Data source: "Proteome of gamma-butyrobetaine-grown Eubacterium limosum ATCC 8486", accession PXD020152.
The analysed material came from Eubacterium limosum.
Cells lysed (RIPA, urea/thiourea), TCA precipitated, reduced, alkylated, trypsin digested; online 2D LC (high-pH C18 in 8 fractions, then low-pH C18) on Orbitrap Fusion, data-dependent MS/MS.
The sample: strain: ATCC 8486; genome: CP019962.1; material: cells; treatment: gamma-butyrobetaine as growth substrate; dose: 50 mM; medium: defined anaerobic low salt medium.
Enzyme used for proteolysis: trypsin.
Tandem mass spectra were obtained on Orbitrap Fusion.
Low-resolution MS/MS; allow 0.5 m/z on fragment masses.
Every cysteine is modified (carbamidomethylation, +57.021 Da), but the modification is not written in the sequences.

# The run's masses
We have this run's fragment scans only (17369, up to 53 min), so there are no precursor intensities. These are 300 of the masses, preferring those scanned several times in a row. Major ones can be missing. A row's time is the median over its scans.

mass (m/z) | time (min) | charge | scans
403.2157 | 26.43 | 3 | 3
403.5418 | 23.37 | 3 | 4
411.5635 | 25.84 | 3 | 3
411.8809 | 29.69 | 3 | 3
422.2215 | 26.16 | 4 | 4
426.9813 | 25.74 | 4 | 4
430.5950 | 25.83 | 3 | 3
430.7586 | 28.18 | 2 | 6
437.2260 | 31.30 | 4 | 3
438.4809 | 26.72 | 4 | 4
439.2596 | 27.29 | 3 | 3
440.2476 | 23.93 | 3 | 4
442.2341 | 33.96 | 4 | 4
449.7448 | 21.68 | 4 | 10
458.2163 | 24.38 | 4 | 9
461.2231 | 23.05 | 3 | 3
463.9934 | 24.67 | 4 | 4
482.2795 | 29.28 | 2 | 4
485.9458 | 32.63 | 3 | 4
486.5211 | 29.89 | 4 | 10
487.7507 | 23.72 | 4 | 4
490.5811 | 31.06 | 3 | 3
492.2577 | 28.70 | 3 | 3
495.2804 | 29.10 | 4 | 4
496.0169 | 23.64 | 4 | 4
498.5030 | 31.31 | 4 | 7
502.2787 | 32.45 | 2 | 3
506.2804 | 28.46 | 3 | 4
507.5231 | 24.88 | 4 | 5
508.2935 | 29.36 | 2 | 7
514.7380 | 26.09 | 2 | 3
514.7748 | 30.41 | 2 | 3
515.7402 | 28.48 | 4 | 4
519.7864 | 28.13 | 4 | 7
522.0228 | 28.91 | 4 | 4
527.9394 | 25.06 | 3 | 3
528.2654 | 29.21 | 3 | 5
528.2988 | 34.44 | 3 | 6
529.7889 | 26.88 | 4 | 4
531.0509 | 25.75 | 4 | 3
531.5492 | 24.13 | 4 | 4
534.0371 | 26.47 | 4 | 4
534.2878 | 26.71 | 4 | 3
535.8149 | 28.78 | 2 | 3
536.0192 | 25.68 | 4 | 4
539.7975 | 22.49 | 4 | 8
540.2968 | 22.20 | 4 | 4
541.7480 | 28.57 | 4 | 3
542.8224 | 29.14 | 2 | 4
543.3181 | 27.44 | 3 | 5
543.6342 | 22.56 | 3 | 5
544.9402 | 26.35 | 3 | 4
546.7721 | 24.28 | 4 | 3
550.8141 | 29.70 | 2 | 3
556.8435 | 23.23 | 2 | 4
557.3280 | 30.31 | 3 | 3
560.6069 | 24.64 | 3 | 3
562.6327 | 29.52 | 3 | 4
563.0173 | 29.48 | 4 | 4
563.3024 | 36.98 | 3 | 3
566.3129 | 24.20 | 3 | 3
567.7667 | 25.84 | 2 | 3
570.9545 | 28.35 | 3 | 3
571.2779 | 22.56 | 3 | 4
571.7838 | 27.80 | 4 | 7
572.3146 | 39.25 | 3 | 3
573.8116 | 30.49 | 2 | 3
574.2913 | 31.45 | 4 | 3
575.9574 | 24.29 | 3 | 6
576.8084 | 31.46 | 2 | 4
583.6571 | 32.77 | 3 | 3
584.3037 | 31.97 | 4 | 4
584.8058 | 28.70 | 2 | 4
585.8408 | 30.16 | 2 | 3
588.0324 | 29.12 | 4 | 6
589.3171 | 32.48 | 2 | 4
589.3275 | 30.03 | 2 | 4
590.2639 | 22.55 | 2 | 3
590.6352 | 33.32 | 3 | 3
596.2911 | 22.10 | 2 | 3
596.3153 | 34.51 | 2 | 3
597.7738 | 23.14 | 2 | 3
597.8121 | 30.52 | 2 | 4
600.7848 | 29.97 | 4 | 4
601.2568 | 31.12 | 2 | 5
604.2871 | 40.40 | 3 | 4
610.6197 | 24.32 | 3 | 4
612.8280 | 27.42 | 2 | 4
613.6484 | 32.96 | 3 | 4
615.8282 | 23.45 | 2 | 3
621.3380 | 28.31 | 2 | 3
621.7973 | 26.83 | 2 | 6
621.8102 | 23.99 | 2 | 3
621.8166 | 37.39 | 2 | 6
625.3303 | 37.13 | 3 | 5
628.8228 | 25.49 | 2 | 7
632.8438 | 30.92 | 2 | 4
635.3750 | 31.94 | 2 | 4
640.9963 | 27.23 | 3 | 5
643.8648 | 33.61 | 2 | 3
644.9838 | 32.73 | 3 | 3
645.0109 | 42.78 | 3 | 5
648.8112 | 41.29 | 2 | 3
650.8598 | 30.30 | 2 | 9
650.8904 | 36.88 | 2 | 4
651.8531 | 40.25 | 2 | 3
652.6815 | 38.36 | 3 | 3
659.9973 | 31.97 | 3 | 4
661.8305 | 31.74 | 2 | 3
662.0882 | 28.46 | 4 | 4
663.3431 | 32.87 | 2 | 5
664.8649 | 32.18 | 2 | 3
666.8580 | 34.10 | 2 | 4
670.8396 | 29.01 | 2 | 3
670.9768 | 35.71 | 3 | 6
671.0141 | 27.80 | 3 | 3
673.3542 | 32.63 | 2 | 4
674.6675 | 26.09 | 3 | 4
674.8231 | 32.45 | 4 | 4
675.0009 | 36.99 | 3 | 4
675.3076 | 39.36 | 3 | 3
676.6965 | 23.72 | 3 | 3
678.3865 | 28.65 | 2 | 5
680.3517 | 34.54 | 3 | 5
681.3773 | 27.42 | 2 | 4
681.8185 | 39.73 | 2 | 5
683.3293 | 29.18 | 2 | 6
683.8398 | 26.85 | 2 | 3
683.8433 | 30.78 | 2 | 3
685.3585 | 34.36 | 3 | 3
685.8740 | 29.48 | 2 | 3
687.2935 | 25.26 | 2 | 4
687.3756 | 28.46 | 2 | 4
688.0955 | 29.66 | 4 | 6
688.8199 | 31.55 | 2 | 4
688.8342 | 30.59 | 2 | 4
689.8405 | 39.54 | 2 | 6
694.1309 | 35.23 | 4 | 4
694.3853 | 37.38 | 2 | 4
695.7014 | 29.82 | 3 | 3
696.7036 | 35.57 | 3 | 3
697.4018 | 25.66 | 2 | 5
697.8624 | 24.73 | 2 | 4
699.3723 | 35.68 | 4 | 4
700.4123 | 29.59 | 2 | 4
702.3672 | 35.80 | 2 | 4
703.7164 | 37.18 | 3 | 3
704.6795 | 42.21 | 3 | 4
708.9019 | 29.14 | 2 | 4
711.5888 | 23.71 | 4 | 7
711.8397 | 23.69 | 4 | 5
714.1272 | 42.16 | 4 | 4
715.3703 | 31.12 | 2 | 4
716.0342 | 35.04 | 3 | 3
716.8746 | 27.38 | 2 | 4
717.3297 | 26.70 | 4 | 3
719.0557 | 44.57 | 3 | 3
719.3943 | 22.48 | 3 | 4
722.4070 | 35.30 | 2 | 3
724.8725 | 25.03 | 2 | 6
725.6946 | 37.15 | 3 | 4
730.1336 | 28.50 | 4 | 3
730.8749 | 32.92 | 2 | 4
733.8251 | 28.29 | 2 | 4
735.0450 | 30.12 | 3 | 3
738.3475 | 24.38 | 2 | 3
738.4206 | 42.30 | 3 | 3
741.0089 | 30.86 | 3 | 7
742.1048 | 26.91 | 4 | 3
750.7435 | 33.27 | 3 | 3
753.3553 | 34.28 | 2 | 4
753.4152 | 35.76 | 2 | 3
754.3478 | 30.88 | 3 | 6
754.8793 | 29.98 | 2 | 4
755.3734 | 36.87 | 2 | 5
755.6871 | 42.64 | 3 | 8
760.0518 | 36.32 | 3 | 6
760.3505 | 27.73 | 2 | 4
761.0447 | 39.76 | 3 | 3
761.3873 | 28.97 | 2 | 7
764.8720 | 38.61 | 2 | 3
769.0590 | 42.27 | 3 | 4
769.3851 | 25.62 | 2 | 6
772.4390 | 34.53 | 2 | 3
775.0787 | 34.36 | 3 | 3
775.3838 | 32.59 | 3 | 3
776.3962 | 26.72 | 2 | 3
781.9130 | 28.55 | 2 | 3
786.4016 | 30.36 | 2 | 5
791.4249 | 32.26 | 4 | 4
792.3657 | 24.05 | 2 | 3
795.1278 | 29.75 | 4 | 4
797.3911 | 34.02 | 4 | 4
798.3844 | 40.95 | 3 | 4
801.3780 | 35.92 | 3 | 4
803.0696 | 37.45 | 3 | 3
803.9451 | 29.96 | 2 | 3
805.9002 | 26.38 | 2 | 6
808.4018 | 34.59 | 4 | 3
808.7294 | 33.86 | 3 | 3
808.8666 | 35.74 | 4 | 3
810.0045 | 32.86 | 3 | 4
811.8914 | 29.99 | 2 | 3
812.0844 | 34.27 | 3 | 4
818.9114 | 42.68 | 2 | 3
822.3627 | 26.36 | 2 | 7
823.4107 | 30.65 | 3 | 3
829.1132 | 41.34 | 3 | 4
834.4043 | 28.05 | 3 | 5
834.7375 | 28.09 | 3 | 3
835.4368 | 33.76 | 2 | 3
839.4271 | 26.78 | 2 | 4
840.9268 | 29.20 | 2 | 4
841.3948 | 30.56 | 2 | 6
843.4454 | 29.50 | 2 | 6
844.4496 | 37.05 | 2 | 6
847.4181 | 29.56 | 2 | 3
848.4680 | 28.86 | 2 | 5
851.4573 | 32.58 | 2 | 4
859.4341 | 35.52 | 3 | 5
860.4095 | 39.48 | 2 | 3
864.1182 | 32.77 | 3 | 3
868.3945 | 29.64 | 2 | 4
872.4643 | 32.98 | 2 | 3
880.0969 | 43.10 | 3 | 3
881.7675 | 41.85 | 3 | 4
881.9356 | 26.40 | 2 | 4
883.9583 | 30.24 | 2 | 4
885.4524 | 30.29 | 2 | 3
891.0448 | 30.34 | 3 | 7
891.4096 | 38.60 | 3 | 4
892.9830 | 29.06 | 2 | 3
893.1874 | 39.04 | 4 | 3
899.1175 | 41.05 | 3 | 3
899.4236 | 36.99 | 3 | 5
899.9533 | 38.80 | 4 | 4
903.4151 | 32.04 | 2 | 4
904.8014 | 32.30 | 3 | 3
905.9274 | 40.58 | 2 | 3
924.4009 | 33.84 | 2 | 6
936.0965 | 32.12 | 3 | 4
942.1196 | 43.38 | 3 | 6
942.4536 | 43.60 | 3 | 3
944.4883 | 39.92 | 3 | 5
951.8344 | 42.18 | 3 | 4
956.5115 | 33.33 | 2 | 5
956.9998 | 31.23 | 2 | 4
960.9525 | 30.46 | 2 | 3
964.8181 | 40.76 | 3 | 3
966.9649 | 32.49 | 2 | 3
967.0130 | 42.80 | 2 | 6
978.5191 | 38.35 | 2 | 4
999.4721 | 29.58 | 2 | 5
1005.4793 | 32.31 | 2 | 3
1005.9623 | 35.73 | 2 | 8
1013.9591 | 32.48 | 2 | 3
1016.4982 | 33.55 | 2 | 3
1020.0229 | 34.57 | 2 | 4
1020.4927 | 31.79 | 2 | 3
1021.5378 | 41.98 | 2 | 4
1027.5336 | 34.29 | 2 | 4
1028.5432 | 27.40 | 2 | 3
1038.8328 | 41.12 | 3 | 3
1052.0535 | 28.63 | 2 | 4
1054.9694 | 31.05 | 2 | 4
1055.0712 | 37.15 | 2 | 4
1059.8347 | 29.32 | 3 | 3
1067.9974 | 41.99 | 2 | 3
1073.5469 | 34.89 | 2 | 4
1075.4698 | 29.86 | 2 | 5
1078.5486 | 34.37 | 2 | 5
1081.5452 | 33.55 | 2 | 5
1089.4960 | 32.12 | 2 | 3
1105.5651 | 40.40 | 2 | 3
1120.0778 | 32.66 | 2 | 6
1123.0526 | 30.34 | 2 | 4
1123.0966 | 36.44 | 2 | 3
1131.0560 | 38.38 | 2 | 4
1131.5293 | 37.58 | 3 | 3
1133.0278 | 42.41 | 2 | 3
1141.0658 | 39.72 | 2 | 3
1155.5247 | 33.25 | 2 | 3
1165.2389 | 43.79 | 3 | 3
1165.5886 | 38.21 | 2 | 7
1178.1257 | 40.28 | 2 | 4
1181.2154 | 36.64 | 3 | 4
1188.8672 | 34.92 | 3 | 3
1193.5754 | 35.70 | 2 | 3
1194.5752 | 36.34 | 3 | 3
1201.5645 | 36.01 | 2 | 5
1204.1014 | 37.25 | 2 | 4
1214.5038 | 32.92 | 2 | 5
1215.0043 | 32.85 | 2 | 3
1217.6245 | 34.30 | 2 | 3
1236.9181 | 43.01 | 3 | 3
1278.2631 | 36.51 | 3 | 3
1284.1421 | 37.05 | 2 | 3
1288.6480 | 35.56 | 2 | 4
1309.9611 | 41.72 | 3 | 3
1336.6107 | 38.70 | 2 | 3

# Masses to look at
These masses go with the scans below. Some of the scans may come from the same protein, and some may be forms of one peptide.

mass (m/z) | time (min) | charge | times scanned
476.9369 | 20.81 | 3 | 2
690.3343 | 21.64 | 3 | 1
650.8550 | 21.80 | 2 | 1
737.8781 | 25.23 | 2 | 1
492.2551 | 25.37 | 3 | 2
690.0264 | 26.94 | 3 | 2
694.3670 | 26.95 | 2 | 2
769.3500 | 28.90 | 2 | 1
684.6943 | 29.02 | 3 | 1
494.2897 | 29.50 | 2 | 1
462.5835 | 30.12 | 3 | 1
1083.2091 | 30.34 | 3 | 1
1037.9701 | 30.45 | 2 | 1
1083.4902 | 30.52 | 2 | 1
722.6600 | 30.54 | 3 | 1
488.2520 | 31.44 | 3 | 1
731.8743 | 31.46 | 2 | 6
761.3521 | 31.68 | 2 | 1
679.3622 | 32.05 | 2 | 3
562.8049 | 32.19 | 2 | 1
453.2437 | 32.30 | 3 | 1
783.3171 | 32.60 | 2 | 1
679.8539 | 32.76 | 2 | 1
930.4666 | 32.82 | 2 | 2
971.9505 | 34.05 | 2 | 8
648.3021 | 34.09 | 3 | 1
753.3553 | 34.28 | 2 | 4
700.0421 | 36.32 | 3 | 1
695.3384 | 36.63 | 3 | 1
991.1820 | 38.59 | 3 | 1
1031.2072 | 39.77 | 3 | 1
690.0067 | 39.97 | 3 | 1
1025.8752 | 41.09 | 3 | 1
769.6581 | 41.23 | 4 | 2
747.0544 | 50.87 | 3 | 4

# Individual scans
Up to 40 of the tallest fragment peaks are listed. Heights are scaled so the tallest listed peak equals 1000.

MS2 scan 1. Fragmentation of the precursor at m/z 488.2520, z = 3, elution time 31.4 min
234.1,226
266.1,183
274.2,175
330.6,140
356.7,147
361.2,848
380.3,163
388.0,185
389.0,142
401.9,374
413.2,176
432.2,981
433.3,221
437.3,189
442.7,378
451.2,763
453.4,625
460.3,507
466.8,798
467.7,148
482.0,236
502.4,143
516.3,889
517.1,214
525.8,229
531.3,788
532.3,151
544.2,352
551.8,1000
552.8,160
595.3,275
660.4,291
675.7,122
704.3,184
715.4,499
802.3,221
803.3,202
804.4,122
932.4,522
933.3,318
Peptide matches:
1. IGELMCVEVASVR (99%)
Source protein: Acetyl-CoA decarbonylase/synthase complex subunit gamma (acsC, A0AAC9W2C6)
Fragment assignments: y5²⁺ 266.1, y2 274.2, y6²⁺ 330.6, y3 361.2, y7²⁺ 380.3, b7²⁺ 401.9, b4 413.2, y4 432.2, y4+i 433.3, y8²⁺ 460.3, b8²⁺ 466.8, b9²⁺ 516.3, y9²⁺ 525.8, y5 531.3, y5+i 532.3, b5 544.2, b10²⁺ 551.8, b11²⁺ 595.3, y6 660.4, y12²⁺ 675.7, b6 704.3, b8 932.4, b8+i 933.3

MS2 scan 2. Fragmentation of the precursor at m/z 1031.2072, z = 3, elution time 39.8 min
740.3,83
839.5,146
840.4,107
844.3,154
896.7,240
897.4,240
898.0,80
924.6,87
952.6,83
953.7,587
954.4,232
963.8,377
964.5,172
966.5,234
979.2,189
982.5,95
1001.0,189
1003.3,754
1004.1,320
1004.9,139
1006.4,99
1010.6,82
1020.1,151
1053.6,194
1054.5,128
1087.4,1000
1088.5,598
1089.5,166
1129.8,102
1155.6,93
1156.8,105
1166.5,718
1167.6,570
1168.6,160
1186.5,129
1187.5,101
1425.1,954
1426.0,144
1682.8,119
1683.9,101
Peptide matches:
1. VAVLQGDVAEALPDWEVIVGPTEAM[Oxidation]QIPK (60%)
Source protein: Acetyl-CoA decarbonylase/synthase complex subunit gamma (acsC, A0AAC9W2C6), if the peptide is right
Fragment assignments: b17²⁺ 897.4, b18²⁺ 953.7, y17-H2O²⁺ or a10 954.4, y17²⁺ 963.8, b10 982.5, b19²⁺ 1003.3, y18²⁺ 1020.1, b11 1053.6, b11+i 1054.5, y10 1087.4, y10+i 1088.5, y21²⁺ 1155.6, b12 1166.5, b12+i 1167.6, y11 1186.5, y11+i 1187.5, b27²⁺ 1425.1

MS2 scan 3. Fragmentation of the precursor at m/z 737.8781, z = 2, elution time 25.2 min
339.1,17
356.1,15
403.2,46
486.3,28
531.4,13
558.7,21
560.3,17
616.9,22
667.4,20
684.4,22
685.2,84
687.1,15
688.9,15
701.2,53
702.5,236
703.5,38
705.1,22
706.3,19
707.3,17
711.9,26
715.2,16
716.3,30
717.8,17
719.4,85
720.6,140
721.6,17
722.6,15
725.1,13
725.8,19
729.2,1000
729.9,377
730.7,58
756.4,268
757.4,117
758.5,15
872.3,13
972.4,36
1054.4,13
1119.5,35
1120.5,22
Peptide matches:
1. QNIFTDPQKPMR (99%)
Source protein: Acetyl-CoA decarbonylase/synthase complex subunit gamma (acsC, A0AAC9W2C6)
Fragment assignments: b3-NH3 339.1, y3 403.2, b4-NH3 486.3, y10²⁺ 616.9, b6-H2O 701.2, b6 719.4, parent-H2O²⁺ 729.2, y6 756.4, y6+i 757.4, y8 972.4, y9 1119.5, y9+i 1120.5

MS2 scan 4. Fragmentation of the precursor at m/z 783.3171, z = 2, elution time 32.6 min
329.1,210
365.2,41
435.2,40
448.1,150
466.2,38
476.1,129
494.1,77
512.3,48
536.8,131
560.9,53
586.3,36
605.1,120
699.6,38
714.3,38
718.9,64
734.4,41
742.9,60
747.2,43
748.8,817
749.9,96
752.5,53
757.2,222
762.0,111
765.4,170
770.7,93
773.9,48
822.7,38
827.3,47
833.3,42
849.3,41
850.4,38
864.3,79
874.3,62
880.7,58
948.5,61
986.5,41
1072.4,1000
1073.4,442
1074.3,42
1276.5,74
Peptide matches:
1. ECGFPTCMAFSMK (99%)
Source protein: Acetyl-CoA decarbonylase/synthase complex subunit gamma (acsC, A0AAC9W2C6)
Fragment assignments: b3-H2O 329.1, y3 365.2, a4 466.2, b4-H2O 476.1, b4 494.1, y4 512.3, y9²⁺ 536.8, y6 714.3, y12²⁺ 718.9, y7 874.3, y9 1072.4, y9+i 1073.4, y11 1276.5

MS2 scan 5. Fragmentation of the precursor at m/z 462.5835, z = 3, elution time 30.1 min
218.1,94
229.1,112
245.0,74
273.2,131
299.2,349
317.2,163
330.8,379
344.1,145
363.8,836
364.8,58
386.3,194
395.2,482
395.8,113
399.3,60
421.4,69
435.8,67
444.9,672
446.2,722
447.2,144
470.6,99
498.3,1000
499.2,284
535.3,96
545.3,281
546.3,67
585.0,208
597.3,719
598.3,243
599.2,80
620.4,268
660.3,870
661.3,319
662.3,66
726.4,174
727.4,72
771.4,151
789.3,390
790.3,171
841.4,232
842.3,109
Peptide matches:
1. VPMAVVEDVEVAK (99%)
Source protein: Acetyl-CoA decarbonylase/synthase complex subunit gamma (acsC, A0AAC9W2C6)
Fragment assignments: y2 218.1, y5²⁺ 273.2, b6²⁺ or y3-H2O 299.2, y3 317.2, y6²⁺ 330.8, b7²⁺ 363.8, y7-H2O²⁺ 386.3, y7²⁺ 395.2, b4 399.3, b8²⁺ 421.4, y8-H2O²⁺ 435.8, y8²⁺ 444.9, y4 446.2, y4+i 447.2, b9²⁺ 470.6, b5 498.3, b5+i 499.2, b10²⁺ 535.3, y5 545.3, y5+i 546.3, b11²⁺ 585.0, b6 597.3, b6+i 598.3, b12²⁺ 620.4, y6 660.3, y6+i 661.3, b7 726.4, b7+i 727.4, y7-H2O 771.4, y7 789.3, y7+i 790.3, b8 841.4, b8+i 842.3

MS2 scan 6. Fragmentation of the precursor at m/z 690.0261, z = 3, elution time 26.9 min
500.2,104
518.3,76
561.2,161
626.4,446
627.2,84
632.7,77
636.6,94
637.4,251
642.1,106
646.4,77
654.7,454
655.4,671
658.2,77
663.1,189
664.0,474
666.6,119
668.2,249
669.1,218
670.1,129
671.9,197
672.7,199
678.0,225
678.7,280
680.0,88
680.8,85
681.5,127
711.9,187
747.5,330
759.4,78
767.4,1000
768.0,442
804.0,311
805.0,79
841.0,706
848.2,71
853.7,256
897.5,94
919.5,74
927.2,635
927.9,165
Peptide matches:
1. SQM[Oxidation]VLALGVVHSGQAAEAQR (90%)
Source protein: Toxic anion resistance protein (B2M23_10605, A0AAC9QUK8)
Fragment assignments: b6 646.4, y13²⁺ 655.4, y14²⁺ 711.9, y15²⁺ 747.5, b7 759.4, y16²⁺ 804.0, b17²⁺ 848.2, y17²⁺ 853.7, b9-H2O 897.5, y18²⁺ 927.2

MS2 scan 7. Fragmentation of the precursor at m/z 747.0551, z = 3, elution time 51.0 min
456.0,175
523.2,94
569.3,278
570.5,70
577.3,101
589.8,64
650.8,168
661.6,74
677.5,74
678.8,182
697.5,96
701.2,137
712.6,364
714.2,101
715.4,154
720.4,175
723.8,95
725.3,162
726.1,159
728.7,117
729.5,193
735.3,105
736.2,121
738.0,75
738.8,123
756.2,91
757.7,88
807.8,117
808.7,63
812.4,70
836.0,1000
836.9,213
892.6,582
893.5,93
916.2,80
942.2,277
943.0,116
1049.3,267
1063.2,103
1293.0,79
Peptide matches:
1. AADVVLGVSAGSIEELHDTVEK (90%)
Source protein: Acetyl-CoA decarbonylase/synthase complex subunit gamma (acsC, A0AAC9W2C6)
Fragment assignments: b5 456.0, b6 569.3, y11²⁺ 650.8, y19³⁺ 661.6, y12²⁺ 678.8, y13²⁺ 714.2, b8 725.3, b16²⁺ 756.2, y14²⁺ 757.7, y15²⁺ 807.8, b9 812.4, y16²⁺ 836.0, y17²⁺ 892.6, y18²⁺ 942.2, y20²⁺ 1049.3

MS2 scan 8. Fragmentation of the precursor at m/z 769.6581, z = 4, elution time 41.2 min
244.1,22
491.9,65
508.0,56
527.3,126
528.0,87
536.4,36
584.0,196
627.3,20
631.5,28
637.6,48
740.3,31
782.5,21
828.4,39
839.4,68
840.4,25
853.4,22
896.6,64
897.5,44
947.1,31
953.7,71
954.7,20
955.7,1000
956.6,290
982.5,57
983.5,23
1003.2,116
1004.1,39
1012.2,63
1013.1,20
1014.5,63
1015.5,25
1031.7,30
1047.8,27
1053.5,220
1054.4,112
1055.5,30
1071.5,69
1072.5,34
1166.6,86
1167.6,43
Peptide matches:
1. VAVLQGDVAEALPDWEVIVGPTEAMQIPK (90%)
Source protein: Acetyl-CoA decarbonylase/synthase complex subunit gamma (acsC, A0AAC9W2C6)
Fragment assignments: y2 244.1, b11²⁺ or y10-H2O²⁺ 527.3, y10²⁺ 536.4, b12²⁺ 584.0, b8 782.5, b9 853.4, y17²⁺ 955.7, b10 982.5, b10+i 983.5, b19²⁺ or y18-H2O²⁺ 1003.2, y18²⁺ 1012.2, y9 1014.5, y9+i 1015.5, b20²⁺ 1031.7, y19²⁺ 1047.8, b11 1053.5, y10 1071.5, y10+i 1072.5, b12 1166.6, b12+i 1167.6

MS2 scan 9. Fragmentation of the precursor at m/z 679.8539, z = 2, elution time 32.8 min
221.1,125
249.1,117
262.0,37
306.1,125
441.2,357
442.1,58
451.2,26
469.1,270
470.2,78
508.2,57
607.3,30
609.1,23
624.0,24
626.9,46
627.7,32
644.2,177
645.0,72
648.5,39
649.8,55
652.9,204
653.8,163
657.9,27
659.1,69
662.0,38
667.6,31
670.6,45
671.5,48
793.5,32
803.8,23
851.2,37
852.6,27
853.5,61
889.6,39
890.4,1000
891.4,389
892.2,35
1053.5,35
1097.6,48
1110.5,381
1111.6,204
Peptide matches:
1. TFGYPSVVFVN[Deamidated]K (99%)
Source protein: Acetyl-CoA decarbonylase/synthase complex subunit gamma (acsC, A0AAC9W2C6)
Fragment assignments: a2 221.1, b2 249.1, y2 262.0, b3 306.1, a4 441.2, b4-H2O 451.2, b4 469.1, b4+i 470.2, y4 508.2, y5 607.3, y7 793.5, b8 851.2, y8 890.4, y8+i 891.4, y9 1053.5, b10 1097.6, y10 1110.5, y10+i 1111.6

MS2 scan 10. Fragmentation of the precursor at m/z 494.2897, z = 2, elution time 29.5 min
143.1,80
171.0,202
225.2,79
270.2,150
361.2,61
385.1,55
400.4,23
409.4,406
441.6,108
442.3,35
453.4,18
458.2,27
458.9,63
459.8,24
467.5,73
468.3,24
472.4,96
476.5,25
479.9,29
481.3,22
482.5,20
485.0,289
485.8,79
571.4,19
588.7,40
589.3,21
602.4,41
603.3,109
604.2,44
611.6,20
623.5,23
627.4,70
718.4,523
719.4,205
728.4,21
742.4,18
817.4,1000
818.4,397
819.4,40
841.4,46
Peptide matches:
1. GIVDIETLK (99%)
Source protein: Toxic anion resistance protein (B2M23_10605, A0AAC9QUK8)
Fragment assignments: a2 143.1, b2 171.0, b3 270.2, y3 361.2, b4 385.1, y7²⁺ 409.4, y4-H2O 472.4, parent-H2O²⁺ 485.0, y5 603.3, y5+i 604.2, b6 627.4, y6 718.4, y6+i 719.4, b7 728.4, y7 817.4, y7+i 818.4, b8 841.4

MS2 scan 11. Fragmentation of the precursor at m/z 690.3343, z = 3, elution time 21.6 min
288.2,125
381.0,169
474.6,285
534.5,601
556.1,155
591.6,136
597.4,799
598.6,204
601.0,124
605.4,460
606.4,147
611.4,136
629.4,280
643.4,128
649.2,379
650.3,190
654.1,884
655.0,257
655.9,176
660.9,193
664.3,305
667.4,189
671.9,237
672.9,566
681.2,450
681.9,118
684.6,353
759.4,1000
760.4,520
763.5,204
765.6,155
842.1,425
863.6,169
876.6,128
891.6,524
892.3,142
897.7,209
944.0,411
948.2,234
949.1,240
Peptide matches:
1. IACCEQ[Deamidated]MEVALASAFVLR (75%)
Source protein: Acetyl-CoA decarbonylase/synthase complex subunit gamma (acsC, A0AAC9W2C6), if the peptide is right
Fragment assignments: y2 288.2, y9²⁺ 474.6, y4 534.5, b10²⁺ 597.4, y5 605.4, y5+i 606.4, y12²⁺ or b11²⁺ 654.1, parent-H2O³⁺ 684.6, b14-H2O²⁺ 759.4, y7 or b6 763.5, b15²⁺ 842.1, y8 876.6, b16²⁺ 891.6, b17²⁺ 948.2

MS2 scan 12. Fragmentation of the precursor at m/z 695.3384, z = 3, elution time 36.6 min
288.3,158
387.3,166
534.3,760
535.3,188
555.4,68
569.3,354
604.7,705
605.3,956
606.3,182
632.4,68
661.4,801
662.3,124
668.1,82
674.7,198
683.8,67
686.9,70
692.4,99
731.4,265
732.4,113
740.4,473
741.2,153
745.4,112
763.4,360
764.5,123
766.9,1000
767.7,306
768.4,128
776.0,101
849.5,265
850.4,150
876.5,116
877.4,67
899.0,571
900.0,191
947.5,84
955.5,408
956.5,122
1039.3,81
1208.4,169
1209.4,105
Peptide matches:
1. IACCEQM[Oxidation]EVALASAFVLR (99%)
Source protein: Acetyl-CoA decarbonylase/synthase complex subunit gamma (acsC, A0AAC9W2C6)
Fragment assignments: y2 288.3, y3 387.3, y4 534.3, y4+i 535.3, b9²⁺ 569.3, b10²⁺ 604.7, y5 605.3, y5+i 606.3, b11²⁺ 661.4, y6 692.4, b13-H2O²⁺ 731.4, b13²⁺ 740.4, y7-H2O 745.4, y7 763.4, y7+i 764.5, b14-H2O²⁺ 766.9, b14²⁺ 776.0, b15²⁺ 849.5, y8 876.5, y8+i 877.4, b16²⁺ 899.0, y9 947.5, b17²⁺ 955.5, b10 1208.4, b10+i 1209.4

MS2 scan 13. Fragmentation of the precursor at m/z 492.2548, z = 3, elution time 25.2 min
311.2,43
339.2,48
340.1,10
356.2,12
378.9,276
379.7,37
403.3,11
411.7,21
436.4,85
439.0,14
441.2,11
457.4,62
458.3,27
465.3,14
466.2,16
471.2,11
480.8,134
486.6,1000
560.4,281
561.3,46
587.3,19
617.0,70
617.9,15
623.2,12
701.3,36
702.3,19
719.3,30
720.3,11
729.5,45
Peptide matches:
1. QNIFTDPQKPMR (99%)
Source protein: Acetyl-CoA decarbonylase/synthase complex subunit gamma (acsC, A0AAC9W2C6)
Fragment assignments: b3-NH3 339.2, y6²⁺ 378.9, y10³⁺ 411.7, y7²⁺ 436.4, y9²⁺ 560.4, y10²⁺ 617.0, b6-H2O 701.3, b6-H2O+i 702.3, b6 719.3, b6+i 720.3

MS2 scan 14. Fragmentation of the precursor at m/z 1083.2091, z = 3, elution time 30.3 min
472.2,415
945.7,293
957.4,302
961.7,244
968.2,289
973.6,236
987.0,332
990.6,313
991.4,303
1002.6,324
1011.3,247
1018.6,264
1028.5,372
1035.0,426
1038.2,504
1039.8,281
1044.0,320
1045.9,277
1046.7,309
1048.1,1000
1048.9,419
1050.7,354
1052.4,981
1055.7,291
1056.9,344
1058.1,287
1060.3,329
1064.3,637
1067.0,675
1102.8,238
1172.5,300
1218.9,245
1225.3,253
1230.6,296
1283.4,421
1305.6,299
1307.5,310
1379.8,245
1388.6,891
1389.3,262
Peptide matches:
1. VAAGAAEIDKCPYITDEAKAQLSEATAPPMK with an M+1 precursor (35%)
Source protein: Acetyl-CoA decarbonylase/synthase complex subunit gamma (acsC, A0AAC9W2C6), if the peptide is right
Fragment assignments: y4 472.2, b29³⁺ 990.6, b19²⁺ or y28³⁺ 1002.6, b20²⁺ 1038.2, y11 1172.5, y22²⁺ 1225.3, b27²⁺ 1388.6

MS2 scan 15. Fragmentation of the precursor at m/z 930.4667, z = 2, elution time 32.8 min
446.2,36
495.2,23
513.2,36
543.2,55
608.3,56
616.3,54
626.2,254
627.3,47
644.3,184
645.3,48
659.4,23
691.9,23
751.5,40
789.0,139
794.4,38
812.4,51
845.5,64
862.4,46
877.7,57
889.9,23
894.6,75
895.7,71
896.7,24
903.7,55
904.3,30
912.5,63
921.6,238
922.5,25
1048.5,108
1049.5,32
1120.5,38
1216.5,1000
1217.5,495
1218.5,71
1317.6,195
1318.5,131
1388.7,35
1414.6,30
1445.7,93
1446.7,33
Peptide matches:
1. GILMGATPAN[Deamidated]ADAMVEVAK (95%)
Source protein: Acetyl-CoA decarbonylase/synthase complex subunit gamma (acsC, A0AAC9W2C6)
Fragment assignments: y4 446.2, b6 543.2, a7 616.3, b7-H2O 626.2, b7 644.3, b7+i 645.3, y16²⁺ 789.0, b9-H2O 794.4, b9 812.4, y8 862.4, parent-H2O²⁺ 921.6, y10 1048.5, y10+i 1049.5, y12 1216.5, y12+i 1217.5, y13 1317.6, y13+i 1318.5, y14 1388.7, b15 1414.6, y15 1445.7, y15+i 1446.7

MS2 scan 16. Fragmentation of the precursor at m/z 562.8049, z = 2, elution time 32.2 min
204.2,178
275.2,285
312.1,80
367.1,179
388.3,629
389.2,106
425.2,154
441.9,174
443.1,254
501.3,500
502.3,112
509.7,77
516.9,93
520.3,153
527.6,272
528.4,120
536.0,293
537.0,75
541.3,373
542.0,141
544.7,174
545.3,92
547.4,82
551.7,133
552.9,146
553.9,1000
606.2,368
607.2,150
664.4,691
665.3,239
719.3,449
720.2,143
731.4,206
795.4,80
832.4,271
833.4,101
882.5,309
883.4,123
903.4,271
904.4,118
Peptide matches:
1. ELSMYILAGK (99%)
Source protein: Toxic anion resistance protein (B2M23_10605, A0AAC9QUK8)
Fragment assignments: y2 204.2, y3 275.2, b3-H2O 312.1, y4 388.3, y4+i 389.2, y8²⁺ 441.9, b4-H2O 443.1, y5 501.3, y5+i 502.3, parent-H2O²⁺ 553.9, b5-H2O 606.2, b5-H2O+i 607.2, y6 664.4, y6+i 665.3, b6-H2O 719.3, b6-H2O+i 720.2, y7 795.4, b7-H2O 832.4, b7-H2O+i 833.4, y8 882.5, y8+i 883.4, b8-H2O 903.4, b8-H2O+i 904.4

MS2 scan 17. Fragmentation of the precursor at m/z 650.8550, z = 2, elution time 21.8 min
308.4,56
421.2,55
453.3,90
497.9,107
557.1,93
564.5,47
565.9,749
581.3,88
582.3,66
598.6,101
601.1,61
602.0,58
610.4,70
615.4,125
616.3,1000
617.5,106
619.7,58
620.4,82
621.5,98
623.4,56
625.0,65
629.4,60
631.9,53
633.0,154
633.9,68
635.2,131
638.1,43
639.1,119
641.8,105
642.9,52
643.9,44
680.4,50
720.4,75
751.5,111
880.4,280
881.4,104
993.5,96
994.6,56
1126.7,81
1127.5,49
Peptide matches:
1. VAHLEAVKYDR (99%)
Source protein: Acetyl-CoA decarbonylase/synthase complex subunit gamma (acsC, A0AAC9W2C6)
Fragment assignments: b3 308.4, b4 421.2, y3 453.3, y9-H2O²⁺ 557.1, y9²⁺ 565.9, y4 581.3, b6 621.5, parent-H2O²⁺ 641.8, y5 680.4, b7 720.4, y6 751.5, y7 880.4, y7+i 881.4, y8 993.5, b10 1126.7

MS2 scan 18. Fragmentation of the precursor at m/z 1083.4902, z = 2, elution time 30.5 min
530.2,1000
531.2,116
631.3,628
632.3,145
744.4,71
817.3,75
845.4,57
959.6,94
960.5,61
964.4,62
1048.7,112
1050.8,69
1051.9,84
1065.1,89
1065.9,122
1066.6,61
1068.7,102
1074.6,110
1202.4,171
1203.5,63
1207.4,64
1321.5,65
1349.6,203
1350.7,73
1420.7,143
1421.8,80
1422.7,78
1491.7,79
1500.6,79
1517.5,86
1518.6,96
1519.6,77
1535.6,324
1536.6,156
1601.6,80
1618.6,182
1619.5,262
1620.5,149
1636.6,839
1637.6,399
Peptide matches:
1. EMAVEDAAFNENTLTPEER (99%)
Source protein: Toxic anion resistance protein (B2M23_10605, A0AAC9QUK8)
Fragment assignments: y4 530.2, y4+i 531.2, y5 631.3, y5+i 632.3, y6 744.4, b8 817.3, y7 845.4, y8 959.6, y8+i 960.5, b9 964.4, parent-H2O²⁺ 1074.6, y10 1202.4, y10+i 1203.5, b11 1207.4, b12 1321.5, y11 1349.6, y11+i 1350.7, y12 1420.7, y12+i 1421.8, y13 1491.7, b14-H2O 1517.5, b14-NH3 1518.6, b14-NH3+i 1519.6, b14 1535.6, b14+i 1536.6, b15-H2O 1618.6, b15-NH3 1619.5, b15-NH3+i 1620.5, b15 1636.6, b15+i 1637.6

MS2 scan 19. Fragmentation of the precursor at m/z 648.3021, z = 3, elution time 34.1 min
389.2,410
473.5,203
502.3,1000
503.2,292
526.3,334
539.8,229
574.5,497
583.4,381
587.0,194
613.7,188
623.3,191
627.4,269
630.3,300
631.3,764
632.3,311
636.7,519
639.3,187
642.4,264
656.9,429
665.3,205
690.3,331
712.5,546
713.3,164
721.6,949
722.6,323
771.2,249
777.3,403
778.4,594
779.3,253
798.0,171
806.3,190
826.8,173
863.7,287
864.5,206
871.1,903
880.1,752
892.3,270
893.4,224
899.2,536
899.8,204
Peptide matches:
1. ALFAVEFSDADSDDEIAK (99%)
Source protein: Acetyl-CoA decarbonylase/synthase complex subunit gamma (acsC, A0AAC9W2C6)
Fragment assignments: y7²⁺ 389.2, b5 502.3, b5+i 503.2, b10²⁺ 526.3, y10²⁺ 539.8, y11²⁺ 583.4, b12²⁺ 627.4, b6 631.3, b6+i 632.3, parent-H2O³⁺ 642.4, y12²⁺ 656.9, y6 690.3, y13²⁺ 721.6, y14²⁺ 771.2, y7 777.3, b7 778.4, b7+i 779.3, b15-H2O²⁺ or y15-NH3²⁺ 798.0, y15²⁺ 806.3, y16²⁺ 880.1, y8 892.3, b17²⁺ 899.2

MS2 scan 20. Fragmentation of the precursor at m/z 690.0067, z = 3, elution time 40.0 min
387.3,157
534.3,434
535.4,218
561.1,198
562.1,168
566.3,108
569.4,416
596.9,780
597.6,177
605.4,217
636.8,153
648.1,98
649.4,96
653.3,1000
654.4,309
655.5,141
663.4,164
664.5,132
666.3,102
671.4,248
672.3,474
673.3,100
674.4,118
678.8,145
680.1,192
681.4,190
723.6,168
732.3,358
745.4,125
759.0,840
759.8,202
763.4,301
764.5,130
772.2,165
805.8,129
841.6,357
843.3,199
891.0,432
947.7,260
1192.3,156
Compared with scan 12, this peptide measures about 16.00 Da lighter. Recurring here: scan 12's y3, y4, y5 and y7. Shifted by that mass, divided by the ion's charge: scan 12's b9²⁺ to 561.1, b10 to 1192.3, b10²⁺ to 596.9, b11²⁺ to 653.3, b13²⁺ to 732.3.
Peptide matches:
1. IACCEQMEVALASAFVLR (90%)
Source protein: Acetyl-CoA decarbonylase/synthase complex subunit gamma (acsC, A0AAC9W2C6)
Fragment assignments: y3 387.3, y4 534.3, b9²⁺ 561.1, b10²⁺ 596.9, y5 605.4, b11²⁺ 653.3, y6-H2O 674.4, b13-H2O²⁺ 723.6, b13²⁺ 732.3, b14-H2O²⁺ 759.0, y7 763.4, y7+i 764.5, b15²⁺ 841.6, b16²⁺ 891.0, y9 or b17²⁺ 947.7, b10 1192.3

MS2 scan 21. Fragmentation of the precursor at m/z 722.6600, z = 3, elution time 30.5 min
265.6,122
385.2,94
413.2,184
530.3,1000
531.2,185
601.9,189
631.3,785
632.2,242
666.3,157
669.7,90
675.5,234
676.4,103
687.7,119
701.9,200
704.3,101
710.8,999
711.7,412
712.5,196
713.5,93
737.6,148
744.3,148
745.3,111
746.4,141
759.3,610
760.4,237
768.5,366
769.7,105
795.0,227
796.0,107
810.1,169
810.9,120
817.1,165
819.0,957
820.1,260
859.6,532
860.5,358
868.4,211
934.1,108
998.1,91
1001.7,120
The same neutral mass as scan 18, in a different charge state and at about the same time. The peaks in common include scan 18's y4, y5 and y6.
Peptide matches:
1. EMAVEDAAFNENTLTPEER (90%)
Source protein: Toxic anion resistance protein (B2M23_10605, A0AAC9QUK8)
Fragment assignments: y4²⁺ 265.6, b4-H2O 413.2, y4 530.3, y4+i 531.2, y10²⁺ 601.9, y5 631.3, y5+i 632.2, y11²⁺ 675.5, y12²⁺ 710.8, y6 744.3, y13²⁺ or b7 746.4, b14-H2O²⁺ 759.3, b14²⁺ 768.5, y14-H2O²⁺ 795.0, b15-H2O²⁺ 810.1, b15²⁺ 819.0, y15²⁺ 868.4

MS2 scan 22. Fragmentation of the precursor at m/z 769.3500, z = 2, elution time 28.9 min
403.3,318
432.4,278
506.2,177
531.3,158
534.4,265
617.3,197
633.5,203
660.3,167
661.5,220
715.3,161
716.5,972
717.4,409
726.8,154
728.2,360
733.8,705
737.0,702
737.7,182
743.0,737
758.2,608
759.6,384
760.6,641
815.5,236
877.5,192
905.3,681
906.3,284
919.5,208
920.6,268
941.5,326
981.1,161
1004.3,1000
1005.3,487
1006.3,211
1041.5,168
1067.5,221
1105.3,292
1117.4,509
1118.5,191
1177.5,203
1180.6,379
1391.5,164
Peptide matches:
1. YGSIIVM[Oxidation]SDM[Oxidation]DFK (90%)
Source protein: Acetyl-CoA decarbonylase/synthase complex subunit gamma (acsC, A0AAC9W2C6)
Fragment assignments: a5 506.2, b5 534.4, y6 758.2, parent-H2O²⁺ 760.6, y7 905.3, y7+i 906.3, y8 1004.3, y8+i 1005.3, y9 1117.4, y9+i 1118.5, b12 1391.5

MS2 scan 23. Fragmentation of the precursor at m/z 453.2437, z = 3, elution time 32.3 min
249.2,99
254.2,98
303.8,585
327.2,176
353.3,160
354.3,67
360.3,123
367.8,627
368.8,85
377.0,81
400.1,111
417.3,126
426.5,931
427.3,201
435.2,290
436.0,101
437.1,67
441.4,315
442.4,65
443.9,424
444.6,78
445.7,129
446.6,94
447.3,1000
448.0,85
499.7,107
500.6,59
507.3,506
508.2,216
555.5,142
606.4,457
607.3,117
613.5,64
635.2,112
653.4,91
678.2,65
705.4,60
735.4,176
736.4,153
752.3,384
Peptide matches:
1. TFGYPSVVFVNK (99%)
Source protein: Acetyl-CoA decarbonylase/synthase complex subunit gamma (acsC, A0AAC9W2C6)
Fragment assignments: b2 249.2, y4²⁺ 254.2, y5²⁺ 303.8, b6²⁺ 327.2, y6²⁺ 353.3, y3 360.3, b7-H2O²⁺ 367.8, b7²⁺ 377.0, b8-H2O²⁺ 417.3, b8²⁺ 426.5, y8²⁺ 445.7, parent-H2O³⁺ 447.3, b9²⁺ 499.7, y4 507.3, y4+i 508.2, y10²⁺ 555.5, y5 606.4, y5+i 607.3, b6 653.4, y6 705.4, b7 752.3

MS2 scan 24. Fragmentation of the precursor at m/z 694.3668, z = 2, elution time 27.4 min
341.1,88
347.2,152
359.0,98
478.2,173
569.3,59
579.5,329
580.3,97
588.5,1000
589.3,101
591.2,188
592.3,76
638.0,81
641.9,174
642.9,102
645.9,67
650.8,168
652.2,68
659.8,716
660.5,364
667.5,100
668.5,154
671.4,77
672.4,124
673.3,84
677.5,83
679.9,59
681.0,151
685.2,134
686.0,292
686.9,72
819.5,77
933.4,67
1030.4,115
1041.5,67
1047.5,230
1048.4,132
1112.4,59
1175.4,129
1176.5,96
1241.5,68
Peptide matches:
1. LVQNNDILMAEK (99%)
Source protein: Toxic anion resistance protein (B2M23_10605, A0AAC9QUK8)
Fragment assignments: b3 341.1, y3 347.2, y4 478.2, b5 569.3, y10-H2O²⁺ 579.5, y10²⁺ 588.5, y5 591.2, y5+i 592.3, y11²⁺ 638.0, parent-H2O²⁺ 685.2, y7 819.5, y8 933.4, y9-NH3 1030.4, b9 1041.5, y9 1047.5, y9+i 1048.4, b10 1112.4, y10 1175.4, y10+i 1176.5, b11 1241.5

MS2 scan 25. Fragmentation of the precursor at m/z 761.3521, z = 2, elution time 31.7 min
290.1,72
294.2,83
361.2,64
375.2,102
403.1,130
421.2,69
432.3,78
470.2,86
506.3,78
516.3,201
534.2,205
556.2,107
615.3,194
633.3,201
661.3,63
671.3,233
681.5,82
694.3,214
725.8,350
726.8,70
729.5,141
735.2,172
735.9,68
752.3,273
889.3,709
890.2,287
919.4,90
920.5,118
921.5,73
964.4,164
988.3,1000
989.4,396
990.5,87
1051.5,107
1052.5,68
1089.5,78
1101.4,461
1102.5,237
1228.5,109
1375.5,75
Compared with scan 22, the neutral mass is about 16.00 Da lighter. Recurring here: that scan's b5. Shifted by that mass: that scan's b12 to 1375.5, y7 to 889.3, y8 to 988.3, y9 to 1101.4.
Peptide matches:
1. YGSIIVMSDM[Oxidation]DFK (90%)
2. YGSIIVM[Oxidation]SDMDFK (5%)
The peaks do not settle the modification site.
Source protein: Acetyl-CoA decarbonylase/synthase complex subunit gamma (acsC, A0AAC9W2C6)
Fragment assignments, taking the likeliest candidate: b3-H2O 290.1, y2 294.2, b4-H2O 403.1, b4 421.2, a5 506.3, b5-H2O 516.3, b5 534.2, y4 556.2, b6-H2O 615.3, b6 633.3, y5 671.3, parent-H2O²⁺ 752.3, y7 889.3, y7+i 890.2, y8 988.3, y8+i 989.4, y9 1101.4, y9+i 1102.5, b11 1228.5, b12 1375.5

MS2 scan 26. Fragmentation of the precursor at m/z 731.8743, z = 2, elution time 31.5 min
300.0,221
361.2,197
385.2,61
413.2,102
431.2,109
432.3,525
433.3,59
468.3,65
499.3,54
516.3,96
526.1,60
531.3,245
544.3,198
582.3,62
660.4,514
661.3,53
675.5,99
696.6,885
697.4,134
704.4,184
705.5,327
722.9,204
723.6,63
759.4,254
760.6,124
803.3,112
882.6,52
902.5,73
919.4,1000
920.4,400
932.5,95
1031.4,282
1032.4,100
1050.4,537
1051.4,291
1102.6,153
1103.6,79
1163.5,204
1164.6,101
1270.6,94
Same neutral mass as scan 1, in a different charge state and at about the same time. Recurring here: that scan's b5, b6, b8, y3, y4, y5, y6 and y12²⁺.
Peptide matches:
1. IGELMCVEVASVR (99%)
Source protein: Acetyl-CoA decarbonylase/synthase complex subunit gamma (acsC, A0AAC9W2C6)
Fragment assignments: b3 300.0, y3 361.2, a4 385.2, b4 413.2, y4 432.3, y4+i 433.3, a5 516.3, y5 531.3, b5 544.3, y10²⁺ 582.3, y6 660.4, y6+i 661.3, y12²⁺ 675.5, b6 704.4, parent-H2O²⁺ 722.9, parent-NH3²⁺ 723.6, y7 759.4, b7 803.3, y8-NH3 902.5, y8 919.4, y8+i 920.4, b8 932.5, b9 1031.4, b9+i 1032.4, y9 1050.4, y9+i 1051.4, b10 1102.6, b10+i 1103.6, y10 1163.5, y10+i 1164.6, b12-H2O 1270.6

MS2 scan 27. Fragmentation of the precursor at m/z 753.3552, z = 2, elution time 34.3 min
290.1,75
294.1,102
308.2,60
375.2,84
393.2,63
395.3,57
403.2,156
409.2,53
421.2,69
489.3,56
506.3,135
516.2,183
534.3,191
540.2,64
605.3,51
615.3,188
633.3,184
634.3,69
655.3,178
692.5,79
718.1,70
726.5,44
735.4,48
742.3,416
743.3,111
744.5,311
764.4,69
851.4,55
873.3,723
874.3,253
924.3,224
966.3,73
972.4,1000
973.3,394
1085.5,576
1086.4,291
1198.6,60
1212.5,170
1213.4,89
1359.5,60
Against scan 25, the neutral mass is about 15.99 Da lighter. Shared peaks include scan 25's b4, b5, b6 and y2. Moved by the same mass: scan 25's b11 to 1212.5, b12 to 1359.5, y4 to 540.2, y5 to 655.3, y7 to 873.3.
Peptide matches:
1. YGSIIVMSDMDFK (99%)
Source protein: Acetyl-CoA decarbonylase/synthase complex subunit gamma (acsC, A0AAC9W2C6)
Fragment assignments: b3-H2O 290.1, y2 294.1, b3 308.2, a4 393.2, b4-H2O 403.2, y3 409.2, b4 421.2, a5 506.3, b5-H2O 516.2, b5 534.3, y4 540.2, a6 605.3, b6-H2O 615.3, b6 633.3, y5 655.3, y6 742.3, y6+i 743.3, parent-H2O²⁺ 744.5, b7 764.4, b8 851.4, y7 873.3, y7+i 874.3, b9 966.3, y8 972.4, y8+i 973.3, y9 1085.5, y9+i 1086.4, y10 1198.6, b11 1212.5, b11+i 1213.4, b12 1359.5

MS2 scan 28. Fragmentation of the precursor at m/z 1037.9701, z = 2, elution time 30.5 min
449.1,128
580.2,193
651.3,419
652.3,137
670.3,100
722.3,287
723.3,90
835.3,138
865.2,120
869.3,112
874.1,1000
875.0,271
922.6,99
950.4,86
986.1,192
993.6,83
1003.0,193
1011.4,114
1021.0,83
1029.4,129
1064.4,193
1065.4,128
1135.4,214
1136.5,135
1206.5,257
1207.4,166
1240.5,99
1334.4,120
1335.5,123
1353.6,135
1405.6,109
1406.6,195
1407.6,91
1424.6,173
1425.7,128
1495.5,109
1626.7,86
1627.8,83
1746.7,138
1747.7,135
Peptide matches:
1. ASGLPEDAQAANDLAAMCNR (99%)
Source protein: Toxic anion resistance protein (B2M23_10605, A0AAC9QUK8)
Fragment assignments: y3 449.1, y4 580.2, y5 651.3, b7 670.3, y6 722.3, y7 835.3, b9 869.3, y16²⁺ 874.1, y8 950.4, b11 1011.4, y9 1064.4, y9+i 1065.4, y10 1135.4, y10+i 1136.5, y11 1206.5, y11+i 1207.4, b13 1240.5, y12 1334.4, b14-H2O 1335.5, b14 1353.6, y13 1405.6, b15-H2O 1406.6, b15 1424.6, b15+i 1425.7, b16 1495.5, b17 1626.7, b17+i 1627.8, y16 1746.7, y16+i 1747.7

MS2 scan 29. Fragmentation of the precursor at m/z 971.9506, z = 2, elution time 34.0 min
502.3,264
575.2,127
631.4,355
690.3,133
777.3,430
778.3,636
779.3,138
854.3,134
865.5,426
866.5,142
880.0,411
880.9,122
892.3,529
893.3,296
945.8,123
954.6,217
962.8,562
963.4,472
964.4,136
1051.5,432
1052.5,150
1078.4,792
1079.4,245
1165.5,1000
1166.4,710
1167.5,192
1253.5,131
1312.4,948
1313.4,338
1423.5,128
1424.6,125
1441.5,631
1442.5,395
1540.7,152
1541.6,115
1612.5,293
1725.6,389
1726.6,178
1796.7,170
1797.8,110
Same neutral mass as scan 19, at another charge and at about the same time. Recurring here: that scan's b5, b6, b7, y6, y7, y8 and y16²⁺.
Peptide matches:
1. ALFAVEFSDADSDDEIAK (99%)
Source protein: Acetyl-CoA decarbonylase/synthase complex subunit gamma (acsC, A0AAC9W2C6)
Fragment assignments: b5 502.3, y5 575.2, b6 631.4, y6 690.3, y7 777.3, b7 778.3, b7+i 779.3, b8 865.5, b8+i 866.5, y16²⁺ 880.0, y8 892.3, y8+i 893.3, parent-H2O²⁺ 962.8, b10 1051.5, b10+i 1052.5, y10 1078.4, y10+i 1079.4, y11 1165.5, b12 1253.5, y12 1312.4, y12+i 1313.4, y13-H2O 1423.5, y13-H2O+i 1424.6, y13 1441.5, y13+i 1442.5, y14 1540.7, y14+i 1541.6, b15 1612.5, b16 1725.6, b16+i 1726.6, b17 1796.7, b17+i 1797.8

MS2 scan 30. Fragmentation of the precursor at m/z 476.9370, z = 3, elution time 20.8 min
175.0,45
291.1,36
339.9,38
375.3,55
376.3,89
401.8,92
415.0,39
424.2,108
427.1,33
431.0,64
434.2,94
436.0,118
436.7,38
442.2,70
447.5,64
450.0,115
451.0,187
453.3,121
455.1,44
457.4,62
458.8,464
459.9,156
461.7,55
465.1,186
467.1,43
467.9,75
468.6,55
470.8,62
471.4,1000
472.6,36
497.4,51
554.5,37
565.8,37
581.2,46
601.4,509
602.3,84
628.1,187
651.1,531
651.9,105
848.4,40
Compared with scan 17, the neutral mass is about 128.09 Da heavier. Recurring here: that scan's y3, y4 and y9²⁺. Moved by the same mass: that scan's b7 to 848.4 (b8 here).
Peptide matches:
1. KVAHLEAVKYDR (99%)
Source protein: Acetyl-CoA decarbonylase/synthase complex subunit gamma (acsC, A0AAC9W2C6)
Fragment assignments: y1 175.0, y4²⁺ 291.1, b6²⁺ 339.9, b7²⁺ 375.3, y6²⁺ 376.3, y11³⁺ 434.2, y3 453.3, parent-H2O³⁺ 471.4, y8²⁺ 497.4, y9²⁺ 565.8, y4 581.2, y10²⁺ 601.4, b11²⁺ 628.1, y11²⁺ 651.1, b8 848.4

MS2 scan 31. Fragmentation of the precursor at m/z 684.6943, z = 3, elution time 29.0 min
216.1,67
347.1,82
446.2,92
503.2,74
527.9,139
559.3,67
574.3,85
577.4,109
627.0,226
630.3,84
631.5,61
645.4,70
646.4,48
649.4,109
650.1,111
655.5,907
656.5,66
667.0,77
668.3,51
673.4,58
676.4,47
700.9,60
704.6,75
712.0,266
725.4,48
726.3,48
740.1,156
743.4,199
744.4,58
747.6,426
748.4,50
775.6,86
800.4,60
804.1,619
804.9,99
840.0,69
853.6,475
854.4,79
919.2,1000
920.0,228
Compared with scan 6, the neutral mass is about 16.00 Da lighter. The peaks in common include that scan's y13²⁺, y14²⁺, y15²⁺, y16²⁺ and y17²⁺. Shifted by that mass, divided by the ion's charge: that scan's b6 to 630.3, b7 to 743.4, b17²⁺ to 840.0, y18²⁺ to 919.2.
Peptide matches:
1. SQMVLALGVVHSGQAAEAQR (99%)
Source protein: Toxic anion resistance protein (B2M23_10605, A0AAC9QUK8)
Fragment assignments: b2 216.1, b3 347.1, b4 446.2, y4 503.2, y10²⁺ 527.9, y5 574.3, y11²⁺ 577.4, y12²⁺ 627.0, b6 630.3, y6 645.4, y13²⁺ 655.5, b14²⁺ 704.6, y14²⁺ 712.0, b7-H2O 725.4, b15²⁺ 740.1, b7 743.4, b7+i 744.4, y15²⁺ 747.6, b16²⁺ 775.6, b8 800.4, y16²⁺ 804.1, b17²⁺ 840.0, y17²⁺ 853.6, y18²⁺ 919.2

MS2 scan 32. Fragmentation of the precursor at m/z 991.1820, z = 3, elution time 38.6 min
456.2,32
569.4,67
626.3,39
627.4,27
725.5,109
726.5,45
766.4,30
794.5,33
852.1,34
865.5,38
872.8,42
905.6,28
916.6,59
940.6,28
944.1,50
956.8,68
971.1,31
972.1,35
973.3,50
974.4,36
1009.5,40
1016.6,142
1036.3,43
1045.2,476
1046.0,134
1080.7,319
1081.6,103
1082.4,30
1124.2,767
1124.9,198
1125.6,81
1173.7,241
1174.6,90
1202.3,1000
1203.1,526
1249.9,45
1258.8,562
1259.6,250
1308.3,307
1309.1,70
Compared with scan 7, the neutral mass is about 732.38 Da heavier. The peaks in common include that scan's b5, b6 and b8. Moved by the same mass, divided by the ion's charge: that scan's y11²⁺ to 1016.6 (y18²⁺ here), y12²⁺ to 1045.2 (y19²⁺ here), y13²⁺ to 1080.7 (y20²⁺ here), y14²⁺ to 1124.2 (y21²⁺ here), y15²⁺ to 1173.7 (y22²⁺ here).
Peptide matches:
1. AADVVLGVSAGSIEELHDTVEKIEAAGYK (90%)
Source protein: Acetyl-CoA decarbonylase/synthase complex subunit gamma (acsC, A0AAC9W2C6)
Fragment assignments: b5 456.2, b6 569.4, b7 626.3, b8 725.5, b8+i 726.5, b9-H2O 794.5, y15²⁺ 852.1, b10-H2O 865.5, y16²⁺ 916.6, b11 940.6, y17²⁺ 973.3, b12-H2O 1009.5, y18²⁺ 1016.6, y19²⁺ 1045.2, y20²⁺ 1080.7, y21²⁺ 1124.2, y22²⁺ 1173.7, y23²⁺ 1202.3, y24²⁺ 1258.8, y25²⁺ 1308.3

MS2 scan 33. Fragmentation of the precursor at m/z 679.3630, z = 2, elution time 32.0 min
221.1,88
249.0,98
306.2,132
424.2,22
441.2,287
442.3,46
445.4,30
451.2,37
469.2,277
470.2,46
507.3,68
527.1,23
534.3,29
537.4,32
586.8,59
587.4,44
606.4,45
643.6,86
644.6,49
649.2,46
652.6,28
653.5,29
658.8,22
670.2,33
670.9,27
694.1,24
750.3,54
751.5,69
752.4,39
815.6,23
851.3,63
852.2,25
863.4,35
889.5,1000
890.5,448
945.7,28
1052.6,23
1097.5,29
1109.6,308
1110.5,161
Same neutral mass as scan 23, in a different charge state and at about the same time. Shared peaks include that scan's b2, b7, y4, y5 and y8²⁺.
Peptide matches:
1. TFGYPSVVFVNK (99%)
Source protein: Acetyl-CoA decarbonylase/synthase complex subunit gamma (acsC, A0AAC9W2C6)
Fragment assignments: a2 221.1, b2 249.0, b3 306.2, a4 441.2, y8²⁺ 445.4, b4-H2O 451.2, b4 469.2, b4+i 470.2, y4 507.3, y5 606.4, b7 752.4, y8 889.5, y8+i 890.5, y9 1052.6, b10 1097.5, y10 1109.6, y10+i 1110.5

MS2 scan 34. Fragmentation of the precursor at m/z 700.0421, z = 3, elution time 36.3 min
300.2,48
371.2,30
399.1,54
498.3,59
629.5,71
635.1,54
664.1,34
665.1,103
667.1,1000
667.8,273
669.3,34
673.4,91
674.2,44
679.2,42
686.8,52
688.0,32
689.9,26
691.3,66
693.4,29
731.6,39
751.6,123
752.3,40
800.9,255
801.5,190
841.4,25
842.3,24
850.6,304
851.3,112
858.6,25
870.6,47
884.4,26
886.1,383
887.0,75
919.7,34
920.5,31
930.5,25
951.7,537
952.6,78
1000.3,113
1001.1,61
Against scan 5, this peptide measures about 712.38 Da heavier. The peaks in common include scan 5's b4 and b5. Shifted by that mass, divided by the ion's charge: scan 5's y2 to 930.5 (y9 here), y5²⁺ to 629.5 (y12²⁺ here), y6²⁺ to 686.8 (y13²⁺ here), y7²⁺ to 751.6 (y14²⁺ here), y8²⁺ to 800.9 (y15²⁺ here).
Peptide matches:
1. VPMAVVEDVEVAKEAAEAIK (99%)
Source protein: Acetyl-CoA decarbonylase/synthase complex subunit gamma (acsC, A0AAC9W2C6)
Fragment assignments: a3 300.2, b4 399.1, b5 498.3, y12²⁺ 629.5, y19³⁺ 667.1, y13²⁺ 686.8, y7 731.6, y14²⁺ 751.6, y15²⁺ 800.9, y16²⁺ 850.6, b17²⁺ 884.4, y17²⁺ 886.1, y9 930.5, y18²⁺ 951.7, y19²⁺ 1000.3

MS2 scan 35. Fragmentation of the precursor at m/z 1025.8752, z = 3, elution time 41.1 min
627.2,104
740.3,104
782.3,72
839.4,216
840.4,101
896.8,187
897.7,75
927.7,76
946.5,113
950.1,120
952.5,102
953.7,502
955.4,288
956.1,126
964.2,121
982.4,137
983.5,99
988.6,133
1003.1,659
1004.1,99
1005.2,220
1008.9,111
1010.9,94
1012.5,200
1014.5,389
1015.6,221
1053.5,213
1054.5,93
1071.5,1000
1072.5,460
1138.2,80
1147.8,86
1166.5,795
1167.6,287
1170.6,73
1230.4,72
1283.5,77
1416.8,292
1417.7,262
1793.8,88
The same neutral mass as scan 8, in a different charge state and at about the same time. Recurring here: that scan's b8, b10, b11, b12, y9, y10, y17²⁺ and y18²⁺.
Peptide matches:
1. VAVLQGDVAEALPDWEVIVGPTEAMQIPK (90%)
Source protein: Acetyl-CoA decarbonylase/synthase complex subunit gamma (acsC, A0AAC9W2C6)
Fragment assignments: b8 782.3, b17²⁺ 896.8, y17-H2O²⁺ 946.5, b18²⁺ 953.7, y17²⁺ 955.4, b10 982.4, b10+i 983.5, b19²⁺ 1003.1, y18²⁺ 1012.5, y9 1014.5, y9+i 1015.6, b11 1053.5, y10 1071.5, y10+i 1072.5, y21²⁺ 1147.8, b12 1166.5, b12+i 1167.6, y11 1170.6, b24²⁺ 1230.4, b27²⁺ 1416.8

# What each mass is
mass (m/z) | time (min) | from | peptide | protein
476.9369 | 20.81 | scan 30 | KVAHLEAVKYDR | acsC
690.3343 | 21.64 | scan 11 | IACCEQ[Deamidated]MEVALASAFVLR (uncertain) | acsC, if the peptide is right
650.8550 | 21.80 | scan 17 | VAHLEAVKYDR | acsC
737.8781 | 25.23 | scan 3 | QNIFTDPQKPMR | acsC
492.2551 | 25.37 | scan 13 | QNIFTDPQKPMR | acsC
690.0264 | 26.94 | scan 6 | SQM[Oxidation]VLALGVVHSGQAAEAQR | Toxic anion resistance protein (A0AAC9QUK8)
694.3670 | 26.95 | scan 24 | LVQNNDILMAEK | Toxic anion resistance protein (A0AAC9QUK8)
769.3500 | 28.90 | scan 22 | YGSIIVM[Oxidation]SDM[Oxidation]DFK | acsC
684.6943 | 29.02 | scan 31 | SQMVLALGVVHSGQAAEAQR | Toxic anion resistance protein (A0AAC9QUK8)
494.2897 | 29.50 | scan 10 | GIVDIETLK | Toxic anion resistance protein (A0AAC9QUK8)
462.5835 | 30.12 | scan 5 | VPMAVVEDVEVAK | acsC
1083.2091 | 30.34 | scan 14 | VAAGAAEIDKCPYITDEAKAQLSEATAPPMK with an M+1 precursor (only a guess) | acsC, if the peptide is right
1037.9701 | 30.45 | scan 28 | ASGLPEDAQAANDLAAMCNR | Toxic anion resistance protein (A0AAC9QUK8)
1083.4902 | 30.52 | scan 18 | EMAVEDAAFNENTLTPEER | Toxic anion resistance protein (A0AAC9QUK8)
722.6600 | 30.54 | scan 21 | EMAVEDAAFNENTLTPEER | Toxic anion resistance protein (A0AAC9QUK8)
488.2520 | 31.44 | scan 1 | IGELMCVEVASVR | acsC
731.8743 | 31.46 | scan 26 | IGELMCVEVASVR | acsC
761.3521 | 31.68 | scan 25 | YGSIIVMSDM[Oxidation]DFK (site uncertain) | acsC
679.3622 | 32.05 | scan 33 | TFGYPSVVFVNK | acsC
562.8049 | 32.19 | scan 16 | ELSMYILAGK | Toxic anion resistance protein (A0AAC9QUK8)
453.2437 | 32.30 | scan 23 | TFGYPSVVFVNK | acsC
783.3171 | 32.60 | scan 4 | ECGFPTCMAFSMK | acsC
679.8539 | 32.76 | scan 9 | TFGYPSVVFVN[Deamidated]K | acsC
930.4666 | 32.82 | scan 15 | GILMGATPAN[Deamidated]ADAMVEVAK | acsC
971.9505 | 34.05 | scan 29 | ALFAVEFSDADSDDEIAK | acsC
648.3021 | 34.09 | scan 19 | ALFAVEFSDADSDDEIAK | acsC
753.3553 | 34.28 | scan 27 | YGSIIVMSDMDFK | acsC
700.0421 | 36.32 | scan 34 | VPMAVVEDVEVAKEAAEAIK | acsC
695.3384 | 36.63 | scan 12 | IACCEQM[Oxidation]EVALASAFVLR | acsC
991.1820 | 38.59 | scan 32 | AADVVLGVSAGSIEELHDTVEKIEAAGYK | acsC
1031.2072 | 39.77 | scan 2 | VAVLQGDVAEALPDWEVIVGPTEAM[Oxidation]QIPK (uncertain) | acsC, if the peptide is right
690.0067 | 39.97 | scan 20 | IACCEQMEVALASAFVLR | acsC
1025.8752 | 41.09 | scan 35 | VAVLQGDVAEALPDWEVIVGPTEAMQIPK | acsC
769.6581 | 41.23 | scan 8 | VAVLQGDVAEALPDWEVIVGPTEAMQIPK | acsC
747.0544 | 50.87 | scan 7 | AADVVLGVSAGSIEELHDTVEK | acsC

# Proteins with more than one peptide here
- Scans 1, 3, 4, 5, 7, 8, 9, 12, 13, 15, 17, 19, 20, 22, 23, 25, 26, 27, 29, 30, 32, 33, 34 and 35: 15 peptides of Acetyl-CoA decarbonylase/synthase complex subunit gamma (acsC, A0AAC9W2C6). These scans cover residues 19-31, 92-134, 155-174, 178-225, 257-299, 309-320 and 411-439 of its 448 residues. Scans 2, 11 and 14 may belong here too.
- Scans 6, 10, 16, 18, 21, 24, 28 and 31: 6 peptides of Toxic anion resistance protein (B2M23_10605, A0AAC9QUK8). These scans cover residues 33-51, 181-190, 210-229, 253-264, 278-297 and 328-336 of its 383 residues.